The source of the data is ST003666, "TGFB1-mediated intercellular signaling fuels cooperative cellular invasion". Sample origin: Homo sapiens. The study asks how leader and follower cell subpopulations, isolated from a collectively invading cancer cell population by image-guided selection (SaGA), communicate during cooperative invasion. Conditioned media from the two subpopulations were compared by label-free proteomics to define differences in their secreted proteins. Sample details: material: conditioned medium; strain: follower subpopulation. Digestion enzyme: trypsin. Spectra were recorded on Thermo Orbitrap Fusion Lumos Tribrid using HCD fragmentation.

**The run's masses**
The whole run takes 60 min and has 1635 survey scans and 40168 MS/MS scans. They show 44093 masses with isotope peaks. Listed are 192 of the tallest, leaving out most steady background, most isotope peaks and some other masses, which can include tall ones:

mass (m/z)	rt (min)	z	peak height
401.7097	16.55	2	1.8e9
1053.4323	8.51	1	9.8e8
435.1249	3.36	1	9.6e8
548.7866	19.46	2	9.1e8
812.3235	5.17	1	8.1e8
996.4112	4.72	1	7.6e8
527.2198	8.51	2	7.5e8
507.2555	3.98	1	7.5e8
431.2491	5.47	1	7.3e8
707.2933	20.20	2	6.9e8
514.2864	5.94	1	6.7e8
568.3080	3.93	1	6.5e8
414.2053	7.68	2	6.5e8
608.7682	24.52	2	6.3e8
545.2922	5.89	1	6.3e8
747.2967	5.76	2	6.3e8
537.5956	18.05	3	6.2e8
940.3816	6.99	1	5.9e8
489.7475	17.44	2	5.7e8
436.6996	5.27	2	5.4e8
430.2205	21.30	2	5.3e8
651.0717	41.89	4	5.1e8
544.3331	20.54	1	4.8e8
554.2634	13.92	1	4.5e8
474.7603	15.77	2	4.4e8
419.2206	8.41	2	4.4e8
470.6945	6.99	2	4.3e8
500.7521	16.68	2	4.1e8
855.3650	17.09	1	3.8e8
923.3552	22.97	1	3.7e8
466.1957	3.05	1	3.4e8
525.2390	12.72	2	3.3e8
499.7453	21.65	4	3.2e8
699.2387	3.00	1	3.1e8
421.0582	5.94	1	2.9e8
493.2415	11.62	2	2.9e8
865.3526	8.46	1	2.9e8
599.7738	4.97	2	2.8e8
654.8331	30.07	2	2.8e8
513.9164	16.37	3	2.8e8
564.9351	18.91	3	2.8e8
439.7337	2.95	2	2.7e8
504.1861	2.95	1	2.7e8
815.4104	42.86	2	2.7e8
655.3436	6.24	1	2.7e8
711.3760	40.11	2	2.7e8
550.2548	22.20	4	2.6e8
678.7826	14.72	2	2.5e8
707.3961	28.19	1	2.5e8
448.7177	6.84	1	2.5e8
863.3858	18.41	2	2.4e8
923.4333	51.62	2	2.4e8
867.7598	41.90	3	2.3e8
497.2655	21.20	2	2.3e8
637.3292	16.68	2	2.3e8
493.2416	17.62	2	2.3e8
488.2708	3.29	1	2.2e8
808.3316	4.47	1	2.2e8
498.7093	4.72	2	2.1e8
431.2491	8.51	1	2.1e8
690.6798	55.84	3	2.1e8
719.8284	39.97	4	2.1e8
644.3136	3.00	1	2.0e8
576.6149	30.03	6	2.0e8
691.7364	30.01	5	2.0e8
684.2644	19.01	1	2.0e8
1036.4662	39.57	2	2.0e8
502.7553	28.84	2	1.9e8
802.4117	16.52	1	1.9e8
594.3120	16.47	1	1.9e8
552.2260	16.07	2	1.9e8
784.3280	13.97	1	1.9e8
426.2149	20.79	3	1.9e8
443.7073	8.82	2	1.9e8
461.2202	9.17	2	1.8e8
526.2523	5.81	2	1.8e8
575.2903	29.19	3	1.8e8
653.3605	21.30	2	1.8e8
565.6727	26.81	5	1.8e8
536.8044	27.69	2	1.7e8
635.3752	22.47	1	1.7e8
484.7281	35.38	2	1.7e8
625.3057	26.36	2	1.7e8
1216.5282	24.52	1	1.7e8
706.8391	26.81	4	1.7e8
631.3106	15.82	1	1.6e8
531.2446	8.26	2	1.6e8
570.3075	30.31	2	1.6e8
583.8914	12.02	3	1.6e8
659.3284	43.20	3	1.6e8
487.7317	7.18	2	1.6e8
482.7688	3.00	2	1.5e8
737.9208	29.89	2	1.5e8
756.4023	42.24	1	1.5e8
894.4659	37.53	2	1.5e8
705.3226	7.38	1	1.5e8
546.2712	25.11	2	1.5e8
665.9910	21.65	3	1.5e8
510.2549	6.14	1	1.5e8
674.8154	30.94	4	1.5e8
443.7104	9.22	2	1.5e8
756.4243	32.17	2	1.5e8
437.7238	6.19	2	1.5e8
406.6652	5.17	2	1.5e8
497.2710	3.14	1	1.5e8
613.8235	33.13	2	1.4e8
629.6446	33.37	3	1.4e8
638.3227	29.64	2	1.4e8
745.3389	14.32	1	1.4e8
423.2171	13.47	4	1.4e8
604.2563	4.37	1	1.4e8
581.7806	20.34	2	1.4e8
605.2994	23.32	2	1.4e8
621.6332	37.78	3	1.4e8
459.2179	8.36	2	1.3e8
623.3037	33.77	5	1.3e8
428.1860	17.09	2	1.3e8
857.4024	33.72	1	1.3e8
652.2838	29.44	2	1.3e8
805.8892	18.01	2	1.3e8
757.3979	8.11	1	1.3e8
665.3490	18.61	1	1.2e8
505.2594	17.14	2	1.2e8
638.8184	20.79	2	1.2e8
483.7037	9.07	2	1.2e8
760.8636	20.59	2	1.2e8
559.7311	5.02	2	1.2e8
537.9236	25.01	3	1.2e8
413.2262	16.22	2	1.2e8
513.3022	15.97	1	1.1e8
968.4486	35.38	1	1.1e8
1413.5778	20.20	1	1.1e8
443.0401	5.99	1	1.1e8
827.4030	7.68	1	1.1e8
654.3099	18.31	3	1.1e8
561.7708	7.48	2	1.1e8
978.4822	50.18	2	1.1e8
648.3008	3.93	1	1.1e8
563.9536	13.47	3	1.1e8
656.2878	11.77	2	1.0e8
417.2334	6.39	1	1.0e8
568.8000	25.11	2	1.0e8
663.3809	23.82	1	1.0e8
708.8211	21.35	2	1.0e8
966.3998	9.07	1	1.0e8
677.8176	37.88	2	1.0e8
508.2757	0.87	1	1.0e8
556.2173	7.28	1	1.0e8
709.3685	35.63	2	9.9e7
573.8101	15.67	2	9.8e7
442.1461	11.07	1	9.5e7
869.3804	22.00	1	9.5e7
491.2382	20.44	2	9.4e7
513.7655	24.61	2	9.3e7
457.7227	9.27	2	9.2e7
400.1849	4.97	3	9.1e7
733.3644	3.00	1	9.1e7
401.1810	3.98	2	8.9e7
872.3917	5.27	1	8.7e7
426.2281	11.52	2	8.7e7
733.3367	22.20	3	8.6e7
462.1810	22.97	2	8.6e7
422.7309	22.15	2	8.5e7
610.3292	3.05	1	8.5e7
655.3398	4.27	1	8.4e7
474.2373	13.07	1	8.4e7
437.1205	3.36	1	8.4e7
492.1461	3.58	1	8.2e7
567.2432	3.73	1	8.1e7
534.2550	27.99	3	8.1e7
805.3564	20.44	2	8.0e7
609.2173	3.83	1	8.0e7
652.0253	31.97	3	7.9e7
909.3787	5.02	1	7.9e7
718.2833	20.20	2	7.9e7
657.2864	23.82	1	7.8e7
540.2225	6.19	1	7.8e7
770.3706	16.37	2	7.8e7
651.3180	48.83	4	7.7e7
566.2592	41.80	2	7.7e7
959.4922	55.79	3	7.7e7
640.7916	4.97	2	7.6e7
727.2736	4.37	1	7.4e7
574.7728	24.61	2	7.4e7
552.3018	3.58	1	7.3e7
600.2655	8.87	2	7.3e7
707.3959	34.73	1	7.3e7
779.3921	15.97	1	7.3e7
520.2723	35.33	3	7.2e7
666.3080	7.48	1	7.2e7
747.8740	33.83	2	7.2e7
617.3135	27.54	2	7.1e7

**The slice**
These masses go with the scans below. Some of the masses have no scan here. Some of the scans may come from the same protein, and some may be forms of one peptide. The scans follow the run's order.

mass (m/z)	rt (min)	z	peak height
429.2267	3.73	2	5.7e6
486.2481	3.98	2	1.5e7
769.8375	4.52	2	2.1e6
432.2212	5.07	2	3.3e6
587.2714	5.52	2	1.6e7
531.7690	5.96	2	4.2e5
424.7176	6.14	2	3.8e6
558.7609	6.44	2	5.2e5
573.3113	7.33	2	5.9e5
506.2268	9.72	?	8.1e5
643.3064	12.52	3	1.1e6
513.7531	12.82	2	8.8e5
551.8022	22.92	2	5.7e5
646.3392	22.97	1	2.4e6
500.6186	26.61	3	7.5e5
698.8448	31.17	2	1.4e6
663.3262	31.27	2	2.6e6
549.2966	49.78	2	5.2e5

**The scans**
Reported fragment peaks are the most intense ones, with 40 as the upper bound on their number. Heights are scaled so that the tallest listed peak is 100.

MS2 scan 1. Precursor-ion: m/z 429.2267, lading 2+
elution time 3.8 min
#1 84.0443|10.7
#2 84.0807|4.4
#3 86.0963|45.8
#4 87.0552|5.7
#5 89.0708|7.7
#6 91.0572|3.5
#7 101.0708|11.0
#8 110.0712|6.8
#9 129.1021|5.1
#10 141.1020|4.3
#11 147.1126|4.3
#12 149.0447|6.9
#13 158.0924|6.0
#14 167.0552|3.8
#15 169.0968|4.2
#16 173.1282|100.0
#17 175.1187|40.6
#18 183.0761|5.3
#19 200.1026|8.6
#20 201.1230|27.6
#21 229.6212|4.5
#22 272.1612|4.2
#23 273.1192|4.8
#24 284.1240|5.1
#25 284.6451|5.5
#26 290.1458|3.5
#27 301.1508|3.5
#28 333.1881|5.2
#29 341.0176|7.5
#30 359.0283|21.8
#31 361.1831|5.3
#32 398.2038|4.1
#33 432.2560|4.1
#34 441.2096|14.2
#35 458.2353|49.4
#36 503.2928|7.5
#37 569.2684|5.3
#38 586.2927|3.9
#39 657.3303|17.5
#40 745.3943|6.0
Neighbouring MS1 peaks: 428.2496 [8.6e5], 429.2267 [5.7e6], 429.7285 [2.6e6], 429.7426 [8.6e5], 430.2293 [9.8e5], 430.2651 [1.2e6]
Call: SLAQPADR - confident
Identified fragments: 175.12: y1, 290.15: y2, 361.18: y3, 458.24: y4, 229.62: y4^2, 586.29: y5, 657.33: y6, 201.12: b2, 272.16: b3, 158.09: y1-NH3, 273.12: y2-NH3, 441.21: y4-NH3, 569.27: y5-NH3, 284.65: y5-H2O^2, 173.13: a2, 141.10: internal PA-CO, 169.10: internal PA, 200.10: internal AQ, 284.12: internal PAD, 84.04: immonium Q-NH3, 86.10: immonium L/I, 101.07: immonium Q

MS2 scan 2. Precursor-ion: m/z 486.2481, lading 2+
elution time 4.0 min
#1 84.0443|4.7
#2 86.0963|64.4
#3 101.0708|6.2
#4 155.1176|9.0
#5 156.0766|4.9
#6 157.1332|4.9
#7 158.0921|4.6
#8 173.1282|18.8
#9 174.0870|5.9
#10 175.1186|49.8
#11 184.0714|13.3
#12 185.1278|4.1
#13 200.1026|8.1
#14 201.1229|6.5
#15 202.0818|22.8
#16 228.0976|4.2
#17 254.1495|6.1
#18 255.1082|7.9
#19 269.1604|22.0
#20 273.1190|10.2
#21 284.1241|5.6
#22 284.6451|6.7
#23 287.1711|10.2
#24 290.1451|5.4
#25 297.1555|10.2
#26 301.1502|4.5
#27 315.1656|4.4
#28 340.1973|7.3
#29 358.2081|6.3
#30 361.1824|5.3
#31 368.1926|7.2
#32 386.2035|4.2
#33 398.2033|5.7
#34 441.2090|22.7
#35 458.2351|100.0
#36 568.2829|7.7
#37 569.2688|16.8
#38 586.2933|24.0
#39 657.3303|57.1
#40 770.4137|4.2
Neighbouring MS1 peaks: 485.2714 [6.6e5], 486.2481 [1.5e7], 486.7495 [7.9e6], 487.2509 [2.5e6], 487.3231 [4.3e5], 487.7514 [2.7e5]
Compared with scan 1, the neutral mass is about 114.04 Da heavier. The peaks in common include scan 1's y1, y2, y3, y4, y5 and y6. Shifted by that mass: that scan's b2 to 315.17 (b4 here), b3 to 386.20 (b5 here).
Call: GGSLAQPADR - confident
Identified fragments: 175.12: y1, 290.15: y2, 361.18: y3, 458.24: y4, 586.29: y5, 657.33: y6, 770.41: y7, 202.08: b3, 315.17: b4, 386.20: b5, 158.09: y1-NH3, 273.12: y2-NH3, 441.21: y4-NH3, 568.28: y5-H2O, 569.27: y5-NH3, 284.65: y5-H2O^2, 184.07: b3-H2O, 297.16: b4-H2O, 368.19: b5-H2O, 174.09: a3, 287.17: a4, 358.21: a5, 157.13: internal LA-CO, 173.13: internal SL-CO, 185.13: internal LA, 200.10: internal AQ, 201.12: internal SL, 284.12: internal PAD, 84.04: immonium Q-NH3, 86.10: immonium L/I, 101.07: immonium Q

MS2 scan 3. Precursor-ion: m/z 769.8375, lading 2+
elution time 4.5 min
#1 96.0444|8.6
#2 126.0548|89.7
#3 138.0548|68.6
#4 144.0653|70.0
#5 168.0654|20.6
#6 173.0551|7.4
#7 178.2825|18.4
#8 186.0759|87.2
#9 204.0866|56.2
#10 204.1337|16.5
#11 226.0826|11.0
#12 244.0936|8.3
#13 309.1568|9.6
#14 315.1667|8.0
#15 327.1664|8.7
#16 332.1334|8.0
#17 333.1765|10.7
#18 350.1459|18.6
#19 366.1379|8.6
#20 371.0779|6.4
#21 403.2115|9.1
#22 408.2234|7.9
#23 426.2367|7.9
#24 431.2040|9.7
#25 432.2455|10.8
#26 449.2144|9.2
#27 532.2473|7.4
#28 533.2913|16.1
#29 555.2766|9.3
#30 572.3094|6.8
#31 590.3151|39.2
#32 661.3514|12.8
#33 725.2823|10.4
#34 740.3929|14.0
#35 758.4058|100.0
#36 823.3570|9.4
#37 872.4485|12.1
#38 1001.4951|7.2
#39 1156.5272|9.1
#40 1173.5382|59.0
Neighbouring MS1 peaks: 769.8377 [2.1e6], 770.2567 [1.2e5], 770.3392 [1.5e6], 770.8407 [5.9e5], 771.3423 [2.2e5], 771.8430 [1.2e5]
Call: GDENPAGT(O-HexNAc1Hex1)VEGK - probable
Identified fragments: 204.13: y2, 333.18: y3, 432.25: y4, 533.29: y5, 590.32: y6, 661.35: y7, 758.41: y8, 872.45: y9, 1001.50: y10, 173.06: b2, 315.17: y3-H2O, 572.31: y6-H2O, 740.39: y8-H2O, 823.36: b9-H2O, 138.05: HexNAc fragment oxonium, 144.07: HexNAc fragment oxonium, 168.07: HexNAc-2H2O oxonium, 186.08: HexNAc-H2O oxonium, 204.09: HexNAc oxonium, 366.14: HexHexNAc oxonium, 1173.54: Y0, 226.08: internal EN-H2O, 244.09: internal EN, 327.17: internal PAGT, 426.24: internal PAGTV, 555.28: internal PAGTVE

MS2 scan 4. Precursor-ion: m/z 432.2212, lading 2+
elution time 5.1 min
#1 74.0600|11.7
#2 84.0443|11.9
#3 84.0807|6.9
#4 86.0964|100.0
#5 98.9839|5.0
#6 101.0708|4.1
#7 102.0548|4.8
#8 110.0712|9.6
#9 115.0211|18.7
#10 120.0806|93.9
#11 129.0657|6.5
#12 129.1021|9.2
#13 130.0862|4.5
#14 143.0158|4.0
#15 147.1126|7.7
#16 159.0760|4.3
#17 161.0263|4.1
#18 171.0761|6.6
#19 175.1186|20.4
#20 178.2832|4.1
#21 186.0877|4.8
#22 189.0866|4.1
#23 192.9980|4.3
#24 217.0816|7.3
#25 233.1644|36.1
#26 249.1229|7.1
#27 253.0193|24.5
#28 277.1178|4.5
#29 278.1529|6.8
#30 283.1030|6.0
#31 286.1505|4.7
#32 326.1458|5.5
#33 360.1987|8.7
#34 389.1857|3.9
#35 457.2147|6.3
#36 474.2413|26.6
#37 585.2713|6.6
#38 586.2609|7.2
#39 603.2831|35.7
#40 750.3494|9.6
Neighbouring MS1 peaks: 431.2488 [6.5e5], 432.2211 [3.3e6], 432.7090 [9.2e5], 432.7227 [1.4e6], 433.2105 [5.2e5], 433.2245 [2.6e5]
Call: LFENGQR - confident
Identified fragments: 175.12: y1, 360.20: y3, 474.24: y4, 603.28: y5, 750.35: y6, 286.15: y2-NH3, 457.21: y4-NH3, 585.27: y5-H2O, 586.26: y5-NH3, 233.16: a2, 186.09: internal GQ, 249.12: internal FE-CO, 277.12: internal FE, 84.04: immonium E-H2O, 86.10: immonium L/I, 101.07: immonium Q, 102.05: immonium E, 120.08: immonium F

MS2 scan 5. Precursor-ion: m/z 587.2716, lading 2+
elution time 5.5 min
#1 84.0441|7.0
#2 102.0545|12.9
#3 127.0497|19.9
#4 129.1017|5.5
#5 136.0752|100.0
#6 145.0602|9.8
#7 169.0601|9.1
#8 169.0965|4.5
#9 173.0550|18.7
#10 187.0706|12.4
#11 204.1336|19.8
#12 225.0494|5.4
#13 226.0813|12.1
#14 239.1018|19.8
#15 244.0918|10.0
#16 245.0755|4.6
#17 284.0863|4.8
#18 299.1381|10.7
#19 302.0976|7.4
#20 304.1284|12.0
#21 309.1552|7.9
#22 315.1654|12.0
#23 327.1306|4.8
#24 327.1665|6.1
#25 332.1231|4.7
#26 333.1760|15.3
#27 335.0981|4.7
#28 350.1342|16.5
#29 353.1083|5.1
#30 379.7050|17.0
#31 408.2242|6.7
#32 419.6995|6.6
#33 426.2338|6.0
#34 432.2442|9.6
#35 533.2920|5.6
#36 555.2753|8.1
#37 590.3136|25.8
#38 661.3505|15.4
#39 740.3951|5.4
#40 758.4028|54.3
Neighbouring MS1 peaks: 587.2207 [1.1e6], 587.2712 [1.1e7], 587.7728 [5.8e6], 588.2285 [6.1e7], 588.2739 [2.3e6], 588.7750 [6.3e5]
Call: GDENPAGTVEGK - confident
Identified fragments: 204.13: y2, 333.18: y3, 432.24: y4, 533.29: y5, 590.31: y6, 661.35: y7, 758.40: y8, 379.71: y8^2, 173.06: b2, 302.10: b3, 129.10: y1-H2O, 315.17: y3-H2O, 740.40: y8-H2O, 284.09: b3-H2O, 145.06: a2, 169.06: internal EG-H2O, 169.10: internal PA, 187.07: internal EG, 226.08: internal EN-H2O, 244.09: internal EN, 245.08: internal DE, 327.17: internal PAGT, 426.23: internal PAGTV, 555.28: internal PAGTVE, 84.04: immonium E-H2O, 102.05: immonium E

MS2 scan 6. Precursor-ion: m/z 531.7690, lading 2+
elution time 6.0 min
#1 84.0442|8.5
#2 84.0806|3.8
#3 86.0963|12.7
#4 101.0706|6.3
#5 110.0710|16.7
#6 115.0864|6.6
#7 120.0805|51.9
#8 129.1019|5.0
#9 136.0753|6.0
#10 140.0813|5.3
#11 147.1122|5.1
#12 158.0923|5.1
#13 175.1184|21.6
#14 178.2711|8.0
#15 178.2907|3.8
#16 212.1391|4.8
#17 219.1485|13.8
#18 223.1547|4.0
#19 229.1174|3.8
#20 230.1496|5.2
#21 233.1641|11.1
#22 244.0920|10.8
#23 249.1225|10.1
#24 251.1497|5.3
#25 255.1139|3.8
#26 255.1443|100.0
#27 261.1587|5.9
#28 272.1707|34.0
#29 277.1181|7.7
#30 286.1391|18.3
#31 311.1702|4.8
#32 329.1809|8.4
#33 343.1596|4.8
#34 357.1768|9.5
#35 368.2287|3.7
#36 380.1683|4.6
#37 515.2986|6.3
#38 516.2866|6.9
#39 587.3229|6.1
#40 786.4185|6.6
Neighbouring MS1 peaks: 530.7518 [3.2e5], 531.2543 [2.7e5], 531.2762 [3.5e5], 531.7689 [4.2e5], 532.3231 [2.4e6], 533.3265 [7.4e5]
Call: FEAQAAAQAR - likely
Identified fragments: 175.12: y1, 516.29: y5, 587.32: y6, 786.42: y8, 277.12: b2, 158.09: y1-NH3, 249.12: a2, 84.04: immonium E-H2O, 101.07: immonium Q, 120.08: immonium F

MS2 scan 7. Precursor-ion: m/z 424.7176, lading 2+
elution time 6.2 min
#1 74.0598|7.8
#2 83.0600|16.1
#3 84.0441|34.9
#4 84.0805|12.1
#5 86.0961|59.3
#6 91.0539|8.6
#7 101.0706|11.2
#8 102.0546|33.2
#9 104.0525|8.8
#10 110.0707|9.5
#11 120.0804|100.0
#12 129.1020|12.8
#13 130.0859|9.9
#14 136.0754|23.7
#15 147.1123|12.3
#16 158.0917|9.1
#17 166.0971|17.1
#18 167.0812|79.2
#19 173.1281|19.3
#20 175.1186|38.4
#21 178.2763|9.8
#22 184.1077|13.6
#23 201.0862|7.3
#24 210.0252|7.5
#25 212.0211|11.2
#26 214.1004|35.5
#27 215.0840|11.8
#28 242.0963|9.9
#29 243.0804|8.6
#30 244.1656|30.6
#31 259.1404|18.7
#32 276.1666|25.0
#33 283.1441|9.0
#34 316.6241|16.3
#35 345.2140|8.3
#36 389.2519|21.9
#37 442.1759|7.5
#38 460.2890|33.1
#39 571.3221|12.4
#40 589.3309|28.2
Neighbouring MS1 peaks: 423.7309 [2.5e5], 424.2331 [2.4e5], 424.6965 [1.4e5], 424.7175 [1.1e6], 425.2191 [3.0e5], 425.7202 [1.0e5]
Call: QMEALTR - confident
Identified fragments: 175.12: y1, 276.17: y2, 389.25: y3, 460.29: y4, 589.33: y5, 158.09: y1-NH3, 259.14: y2-NH3, 571.32: y5-H2O, 242.10: b2-H2O, 243.08: b2-NH3, 442.18: b4-H2O, 101.07: a1, 74.06: immonium T, 84.04: immonium E-H2O, 86.10: immonium L/I, 102.05: immonium E, 104.05: immonium M

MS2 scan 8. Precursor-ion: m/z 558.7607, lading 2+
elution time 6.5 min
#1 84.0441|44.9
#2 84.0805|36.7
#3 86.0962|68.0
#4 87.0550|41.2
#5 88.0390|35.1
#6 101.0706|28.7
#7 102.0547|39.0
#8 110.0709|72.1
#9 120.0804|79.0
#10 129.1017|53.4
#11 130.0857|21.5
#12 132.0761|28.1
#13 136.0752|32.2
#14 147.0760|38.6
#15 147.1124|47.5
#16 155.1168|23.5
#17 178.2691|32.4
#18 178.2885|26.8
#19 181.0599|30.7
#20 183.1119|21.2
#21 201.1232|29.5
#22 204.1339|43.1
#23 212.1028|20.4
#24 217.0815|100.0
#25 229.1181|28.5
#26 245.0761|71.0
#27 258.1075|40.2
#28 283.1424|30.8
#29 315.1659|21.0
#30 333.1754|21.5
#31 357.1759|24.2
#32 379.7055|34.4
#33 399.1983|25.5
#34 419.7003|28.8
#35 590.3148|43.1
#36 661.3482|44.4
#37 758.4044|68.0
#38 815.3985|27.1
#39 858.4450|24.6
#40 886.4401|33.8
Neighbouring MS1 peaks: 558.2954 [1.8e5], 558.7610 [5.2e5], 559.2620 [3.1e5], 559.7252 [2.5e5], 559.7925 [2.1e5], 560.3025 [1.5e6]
Against scan 5, this peptide measures about 57.02 Da lighter. The peaks in common include that scan's y2, y3, y6, y7, y8 and y8^2. Moved by the same mass: that scan's b3 to 245.08 (b2 here).
Call: DENPAGTVEGK - confident
Identified fragments: 147.11: y1, 204.13: y2, 333.18: y3, 590.31: y6, 661.35: y7, 758.40: y8, 379.71: y8^2, 245.08: b2, 129.10: y1-H2O, 130.09: y1-NH3, 315.17: y3-H2O, 88.04: a1, 217.08: a2, 84.04: immonium E-H2O, 84.08: immonium K-NH3, 87.06: immonium N, 102.05: immonium E

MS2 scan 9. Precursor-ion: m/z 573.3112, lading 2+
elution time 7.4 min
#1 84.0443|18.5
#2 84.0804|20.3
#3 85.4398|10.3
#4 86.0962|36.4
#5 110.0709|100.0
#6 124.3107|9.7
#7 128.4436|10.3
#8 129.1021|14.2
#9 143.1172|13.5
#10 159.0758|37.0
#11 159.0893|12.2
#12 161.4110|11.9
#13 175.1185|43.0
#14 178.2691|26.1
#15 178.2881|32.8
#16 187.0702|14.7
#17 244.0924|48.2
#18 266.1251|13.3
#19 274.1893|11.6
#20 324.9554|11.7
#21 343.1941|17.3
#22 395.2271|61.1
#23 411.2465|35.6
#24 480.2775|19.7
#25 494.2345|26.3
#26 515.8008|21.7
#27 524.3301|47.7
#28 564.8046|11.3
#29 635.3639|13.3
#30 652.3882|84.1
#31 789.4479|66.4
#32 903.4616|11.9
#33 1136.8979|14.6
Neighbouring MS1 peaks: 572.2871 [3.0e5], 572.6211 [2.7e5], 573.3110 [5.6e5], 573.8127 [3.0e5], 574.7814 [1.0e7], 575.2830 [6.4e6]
Call: DAGLHQLHVR - confident
Identified fragments: 175.12: y1, 274.19: y2, 411.25: y3, 524.33: y4, 652.39: y5, 789.45: y6, 395.23: y6^2, 480.28: y8^2, 515.80: y9^2, 187.07: b2, 244.09: b3, 494.23: b5, 635.36: y5-NH3, 159.08: a2, 564.80: precursor-NH3^2, 266.13: internal HQ, 84.04: immonium Q-NH3, 86.10: immonium L/I, 110.07: immonium H

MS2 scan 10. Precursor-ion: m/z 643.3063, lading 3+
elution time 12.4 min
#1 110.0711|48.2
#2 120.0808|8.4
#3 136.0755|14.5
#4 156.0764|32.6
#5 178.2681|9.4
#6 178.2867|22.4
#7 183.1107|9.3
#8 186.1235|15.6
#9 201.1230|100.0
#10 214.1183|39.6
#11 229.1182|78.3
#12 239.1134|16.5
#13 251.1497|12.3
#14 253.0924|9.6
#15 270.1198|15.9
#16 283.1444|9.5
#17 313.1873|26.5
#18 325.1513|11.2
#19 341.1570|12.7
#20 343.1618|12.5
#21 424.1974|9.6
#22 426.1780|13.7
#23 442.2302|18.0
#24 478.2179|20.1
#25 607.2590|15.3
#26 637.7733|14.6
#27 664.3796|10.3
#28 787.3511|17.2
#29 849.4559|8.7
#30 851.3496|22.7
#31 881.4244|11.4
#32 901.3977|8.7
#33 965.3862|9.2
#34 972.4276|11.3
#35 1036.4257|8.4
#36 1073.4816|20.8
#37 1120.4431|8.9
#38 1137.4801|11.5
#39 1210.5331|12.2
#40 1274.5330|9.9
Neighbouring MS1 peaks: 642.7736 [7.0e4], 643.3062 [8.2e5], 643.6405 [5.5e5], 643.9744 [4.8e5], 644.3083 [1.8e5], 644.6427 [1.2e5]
Call: VEVNVIHTANPM(ox)EHANH - probable; alternatively VEVNVIHTANP(ox)MEHANH - unlikely
The site of the modification is ambiguous.
Identified fragments for the first candidate: 156.08: y1, 270.12: y2, 341.16: y3, 478.22: y4, 607.26: y5, 851.35: y7, 426.18: y7^2, 965.39: y8, 1036.43: y9, 1137.48: y10, 1274.53: y11, 637.77: y11^2, 229.12: b2, 442.23: b4, 253.09: y2-NH3, 787.35: y7-CH4SO, 901.40: y8-CH4SO, 972.43: y9-CH4SO, 1073.48: y10-CH4SO, 1120.44: y10-NH3, 1210.53: y11-CH4SO, 201.12: a2, 186.12: internal VN-CO, 214.12: internal VN, 239.11: internal HT, 251.15: internal IH, 313.19: internal VNV, 325.15: internal EVN-H2O, 343.16: internal EVN, 424.20: internal HTAN, 110.07: immonium H

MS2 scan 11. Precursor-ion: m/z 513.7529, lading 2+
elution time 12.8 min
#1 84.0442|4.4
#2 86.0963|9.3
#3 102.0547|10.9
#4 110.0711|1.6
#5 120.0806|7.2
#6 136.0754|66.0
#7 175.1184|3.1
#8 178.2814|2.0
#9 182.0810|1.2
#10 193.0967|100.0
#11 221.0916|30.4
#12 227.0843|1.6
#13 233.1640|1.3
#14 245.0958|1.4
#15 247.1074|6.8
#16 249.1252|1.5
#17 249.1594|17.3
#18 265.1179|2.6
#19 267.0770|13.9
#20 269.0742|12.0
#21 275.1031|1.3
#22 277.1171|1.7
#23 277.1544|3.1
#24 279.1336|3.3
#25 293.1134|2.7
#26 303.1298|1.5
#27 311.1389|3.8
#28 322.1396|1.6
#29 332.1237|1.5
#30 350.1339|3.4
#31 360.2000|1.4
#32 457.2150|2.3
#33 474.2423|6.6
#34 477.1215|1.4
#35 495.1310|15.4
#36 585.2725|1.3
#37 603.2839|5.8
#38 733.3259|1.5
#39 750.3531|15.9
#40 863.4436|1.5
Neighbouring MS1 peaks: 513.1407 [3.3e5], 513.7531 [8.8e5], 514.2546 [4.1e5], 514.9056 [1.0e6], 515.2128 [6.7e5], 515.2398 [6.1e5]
Against scan 4, the neutral mass is about 163.06 Da heavier. The peaks in common include that scan's y1, y3, y4, y5 and y6.
Call: YLFENGQR - probable
Identified fragments: 175.12: y1, 360.20: y3, 474.24: y4, 603.28: y5, 750.35: y6, 863.44: y7, 277.15: b2, 457.22: y4-NH3, 585.27: y5-H2O, 733.33: y6-NH3, 249.16: a2, 84.04: immonium E-H2O, 86.10: immonium L/I, 102.05: immonium E, 120.08: immonium F, 136.08: immonium Y

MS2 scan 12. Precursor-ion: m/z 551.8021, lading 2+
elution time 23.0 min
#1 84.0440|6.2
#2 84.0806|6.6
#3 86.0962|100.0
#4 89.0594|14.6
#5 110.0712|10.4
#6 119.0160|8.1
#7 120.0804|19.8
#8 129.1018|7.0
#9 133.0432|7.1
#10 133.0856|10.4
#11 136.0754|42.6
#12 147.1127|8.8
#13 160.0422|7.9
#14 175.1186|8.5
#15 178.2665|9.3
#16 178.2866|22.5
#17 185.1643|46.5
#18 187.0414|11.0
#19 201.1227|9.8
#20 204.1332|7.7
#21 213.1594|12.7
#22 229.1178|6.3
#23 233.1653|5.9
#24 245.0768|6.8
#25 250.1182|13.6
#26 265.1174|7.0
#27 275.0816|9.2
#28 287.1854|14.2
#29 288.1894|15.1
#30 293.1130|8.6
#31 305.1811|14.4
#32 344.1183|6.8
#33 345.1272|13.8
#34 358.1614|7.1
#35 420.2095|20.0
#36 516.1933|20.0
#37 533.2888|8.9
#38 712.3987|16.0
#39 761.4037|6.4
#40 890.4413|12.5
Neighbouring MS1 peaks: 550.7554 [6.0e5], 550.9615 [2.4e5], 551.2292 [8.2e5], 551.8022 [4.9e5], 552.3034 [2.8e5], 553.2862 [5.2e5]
Call: IVEDIIDTGK - confident
Identified fragments: 147.11: y1, 204.13: y2, 305.18: y3, 420.21: y4, 533.29: y5, 761.40: y7, 890.44: y8, 213.16: b2, 129.10: y1-H2O, 185.16: a2, 201.12: internal VE-CO, 229.12: internal VE, 245.08: internal ED, 358.16: internal EDI, 84.04: immonium E-H2O, 84.08: immonium K-NH3, 86.10: immonium L/I

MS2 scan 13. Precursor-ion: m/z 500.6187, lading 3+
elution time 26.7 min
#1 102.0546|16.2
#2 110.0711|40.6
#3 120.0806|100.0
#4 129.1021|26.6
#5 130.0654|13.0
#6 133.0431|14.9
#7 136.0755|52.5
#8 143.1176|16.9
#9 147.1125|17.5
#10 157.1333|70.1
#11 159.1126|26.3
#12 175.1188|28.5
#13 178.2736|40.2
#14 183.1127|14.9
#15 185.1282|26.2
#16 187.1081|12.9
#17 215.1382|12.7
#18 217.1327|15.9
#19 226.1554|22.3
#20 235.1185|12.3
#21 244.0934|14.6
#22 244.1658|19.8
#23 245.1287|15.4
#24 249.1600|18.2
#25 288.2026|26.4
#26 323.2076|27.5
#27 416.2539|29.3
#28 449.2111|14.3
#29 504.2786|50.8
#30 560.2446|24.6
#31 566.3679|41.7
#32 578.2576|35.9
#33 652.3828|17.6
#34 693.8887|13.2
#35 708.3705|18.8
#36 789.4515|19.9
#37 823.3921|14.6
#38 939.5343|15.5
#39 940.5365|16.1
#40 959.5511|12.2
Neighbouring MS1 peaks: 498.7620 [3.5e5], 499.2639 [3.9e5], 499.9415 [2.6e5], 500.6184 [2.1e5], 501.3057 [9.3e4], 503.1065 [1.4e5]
Compared with scan 9, this peptide measures about 354.23 Da heavier. Shared peaks include scan 9's y1, y5 and y6.
Call: LAGLDAGLHQLHVR - probable
Identified fragments: 175.12: y1, 652.38: y5, 789.45: y6, 959.55: y8, 693.89: y13^2, 185.13: b2, 157.13: a2, 244.09: internal DAG, 110.07: immonium H

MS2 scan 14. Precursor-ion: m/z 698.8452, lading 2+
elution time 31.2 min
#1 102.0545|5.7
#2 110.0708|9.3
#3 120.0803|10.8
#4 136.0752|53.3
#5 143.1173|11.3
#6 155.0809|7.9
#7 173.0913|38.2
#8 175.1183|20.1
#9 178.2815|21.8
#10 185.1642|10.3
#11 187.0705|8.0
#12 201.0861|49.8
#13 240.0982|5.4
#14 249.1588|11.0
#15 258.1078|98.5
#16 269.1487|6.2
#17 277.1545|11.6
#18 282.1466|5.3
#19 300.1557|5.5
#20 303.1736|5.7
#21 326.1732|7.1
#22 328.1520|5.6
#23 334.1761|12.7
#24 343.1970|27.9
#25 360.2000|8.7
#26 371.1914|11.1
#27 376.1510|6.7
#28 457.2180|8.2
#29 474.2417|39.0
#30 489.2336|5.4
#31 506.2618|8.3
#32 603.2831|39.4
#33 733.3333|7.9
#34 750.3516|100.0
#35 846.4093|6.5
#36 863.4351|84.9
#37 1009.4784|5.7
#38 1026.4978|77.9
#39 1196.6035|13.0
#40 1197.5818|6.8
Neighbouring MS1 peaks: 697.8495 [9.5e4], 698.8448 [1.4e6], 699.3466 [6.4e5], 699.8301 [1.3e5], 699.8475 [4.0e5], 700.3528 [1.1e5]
Relative to scan 11, the neutral mass is about 370.18 Da heavier. Shared peaks include that scan's y1, y3, y4, y5, y6 and y7.
Call: AEGLYLFENGQR - confident
Identified fragments: 175.12: y1, 303.17: y2, 360.20: y3, 474.24: y4, 603.28: y5, 750.35: y6, 863.44: y7, 1026.50: y8, 1196.60: y10, 201.09: b2, 258.11: b3, 371.19: b4, 457.22: y4-NH3, 846.41: y7-NH3, 1009.48: y8-NH3, 240.10: b3-H2O, 173.09: a2, 343.20: a4, 187.07: internal EG, 249.16: internal LY-CO, 277.15: internal LY, 282.15: internal EGL-H2O, 300.16: internal EGL, 334.18: internal GLY, 102.05: immonium E, 120.08: immonium F, 136.08: immonium Y

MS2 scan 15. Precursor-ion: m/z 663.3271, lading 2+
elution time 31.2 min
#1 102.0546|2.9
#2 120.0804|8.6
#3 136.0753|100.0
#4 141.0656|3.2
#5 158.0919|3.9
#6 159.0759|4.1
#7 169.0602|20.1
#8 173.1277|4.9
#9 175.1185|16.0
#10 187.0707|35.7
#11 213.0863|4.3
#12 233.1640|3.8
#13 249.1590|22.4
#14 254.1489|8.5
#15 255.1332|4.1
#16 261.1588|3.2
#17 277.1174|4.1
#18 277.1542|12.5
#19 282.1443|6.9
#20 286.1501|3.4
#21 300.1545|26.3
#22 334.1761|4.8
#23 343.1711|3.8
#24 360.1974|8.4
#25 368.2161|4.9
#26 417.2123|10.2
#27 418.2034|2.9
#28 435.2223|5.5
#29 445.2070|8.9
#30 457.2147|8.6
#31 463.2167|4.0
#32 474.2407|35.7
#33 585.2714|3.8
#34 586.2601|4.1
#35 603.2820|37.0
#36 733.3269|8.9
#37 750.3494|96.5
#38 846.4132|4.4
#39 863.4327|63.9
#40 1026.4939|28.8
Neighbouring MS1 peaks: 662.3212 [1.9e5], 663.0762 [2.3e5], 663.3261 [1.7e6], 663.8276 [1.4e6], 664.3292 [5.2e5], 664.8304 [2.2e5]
Relative to scan 14, the neutral mass is about 71.04 Da lighter. Shared peaks include scan 14's y1, y3, y4, y5, y6, y7 and y8. Moved by the same mass: that scan's b3 to 187.07 (b2 here), b4 to 300.15 (b3 here).
Call: EGLYLFENGQR - confident
Identified fragments: 175.12: y1, 360.20: y3, 474.24: y4, 603.28: y5, 750.35: y6, 863.43: y7, 1026.49: y8, 187.07: b2, 300.15: b3, 463.22: b4, 158.09: y1-NH3, 286.15: y2-NH3, 343.17: y3-NH3, 457.21: y4-NH3, 585.27: y5-H2O, 586.26: y5-NH3, 733.33: y6-NH3, 846.41: y7-NH3, 169.06: b2-H2O, 282.14: b3-H2O, 445.21: b4-H2O, 102.05: a1, 159.08: a2, 435.22: a4, 233.16: internal LF-CO, 249.16: internal LY-CO, 261.16: internal LF, 277.12: internal FE, 277.15: internal LY, 334.18: internal GLY, 120.08: immonium F, 136.08: immonium Y

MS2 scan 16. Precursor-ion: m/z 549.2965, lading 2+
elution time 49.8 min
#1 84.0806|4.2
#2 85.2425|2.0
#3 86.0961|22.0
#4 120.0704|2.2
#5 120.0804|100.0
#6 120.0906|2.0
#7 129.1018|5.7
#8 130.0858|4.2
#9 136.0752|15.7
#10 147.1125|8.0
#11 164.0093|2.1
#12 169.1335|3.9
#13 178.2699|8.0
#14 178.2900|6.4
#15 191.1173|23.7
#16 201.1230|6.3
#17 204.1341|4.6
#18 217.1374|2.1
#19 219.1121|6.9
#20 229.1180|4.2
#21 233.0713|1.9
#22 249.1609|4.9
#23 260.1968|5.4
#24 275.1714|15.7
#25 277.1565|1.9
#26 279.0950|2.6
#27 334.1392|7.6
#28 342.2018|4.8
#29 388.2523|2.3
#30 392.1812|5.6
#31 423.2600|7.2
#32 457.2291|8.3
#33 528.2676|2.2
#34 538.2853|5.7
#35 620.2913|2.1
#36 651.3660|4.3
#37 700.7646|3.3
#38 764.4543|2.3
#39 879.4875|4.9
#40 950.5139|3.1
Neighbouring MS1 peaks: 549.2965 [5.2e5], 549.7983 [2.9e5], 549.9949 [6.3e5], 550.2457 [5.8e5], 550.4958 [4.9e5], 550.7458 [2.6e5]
Call: FADLLDYIK - confident
Identified fragments: 147.11: y1, 260.20: y2, 423.26: y3, 538.29: y4, 651.37: y5, 764.45: y6, 879.49: y7, 950.51: y8, 219.11: b2, 334.14: b3, 129.10: y1-H2O, 130.09: y1-NH3, 191.12: a2, 201.12: internal DL-CO, 229.12: internal DL, 249.16: internal YI-CO, 277.16: internal YI, 279.10: internal DY, 342.20: internal DLL, 392.18: internal LDY, 457.23: internal DLLD, 84.08: immonium K-NH3, 86.10: immonium L/I, 120.08: immonium F, 136.08: immonium Y

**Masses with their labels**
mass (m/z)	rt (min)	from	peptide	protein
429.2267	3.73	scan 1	SLAQPADR	CLEC11A
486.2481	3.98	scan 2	GGSLAQPADR	CLEC11A
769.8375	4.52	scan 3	GDENPAGT(O-HexNAc1Hex1)VEGK	CLEC11A
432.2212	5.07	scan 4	LFENGQR	CLEC11A
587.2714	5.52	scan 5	GDENPAGTVEGK	CLEC11A
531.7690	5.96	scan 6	FEAQAAAQAR (uncertain)	CLEC11A, if the peptide is right
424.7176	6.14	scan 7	QMEALTR	CLEC11A
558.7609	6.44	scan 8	DENPAGTVEGK	CLEC11A
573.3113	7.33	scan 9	DAGLHQLHVR	CLEC11A
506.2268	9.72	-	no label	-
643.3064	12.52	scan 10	VEVNVIHTANPM(ox)EHANH (site uncertain)	CLSTN1
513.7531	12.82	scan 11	YLFENGQR	CLEC11A
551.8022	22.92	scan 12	IVEDIIDTGK	HPRT1
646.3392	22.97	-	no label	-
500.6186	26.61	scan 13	LAGLDAGLHQLHVR	CLEC11A
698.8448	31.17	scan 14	AEGLYLFENGQR	CLEC11A
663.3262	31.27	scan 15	EGLYLFENGQR	CLEC11A
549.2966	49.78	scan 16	FADLLDYIK	HPRT1

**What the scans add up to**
- Scans 1, 2, 3, 4, 5, 7, 8, 9, 11, 13, 14 and 15: 11 peptides of C-type lectin domain family 11 member A (CLEC11A, Q9Y240). These scans cover residues 62-73, 115-128, 208-217, 219-225 and 247-258 of its 323 residues. Scan 6 may belong here too.
- Scans 12 and 16: 2 peptides of Hypoxanthine-guanine phosphoribosyltransferase (HPRT1, P00492). These scans cover residues 75-83 and 132-141 of its 218 residues.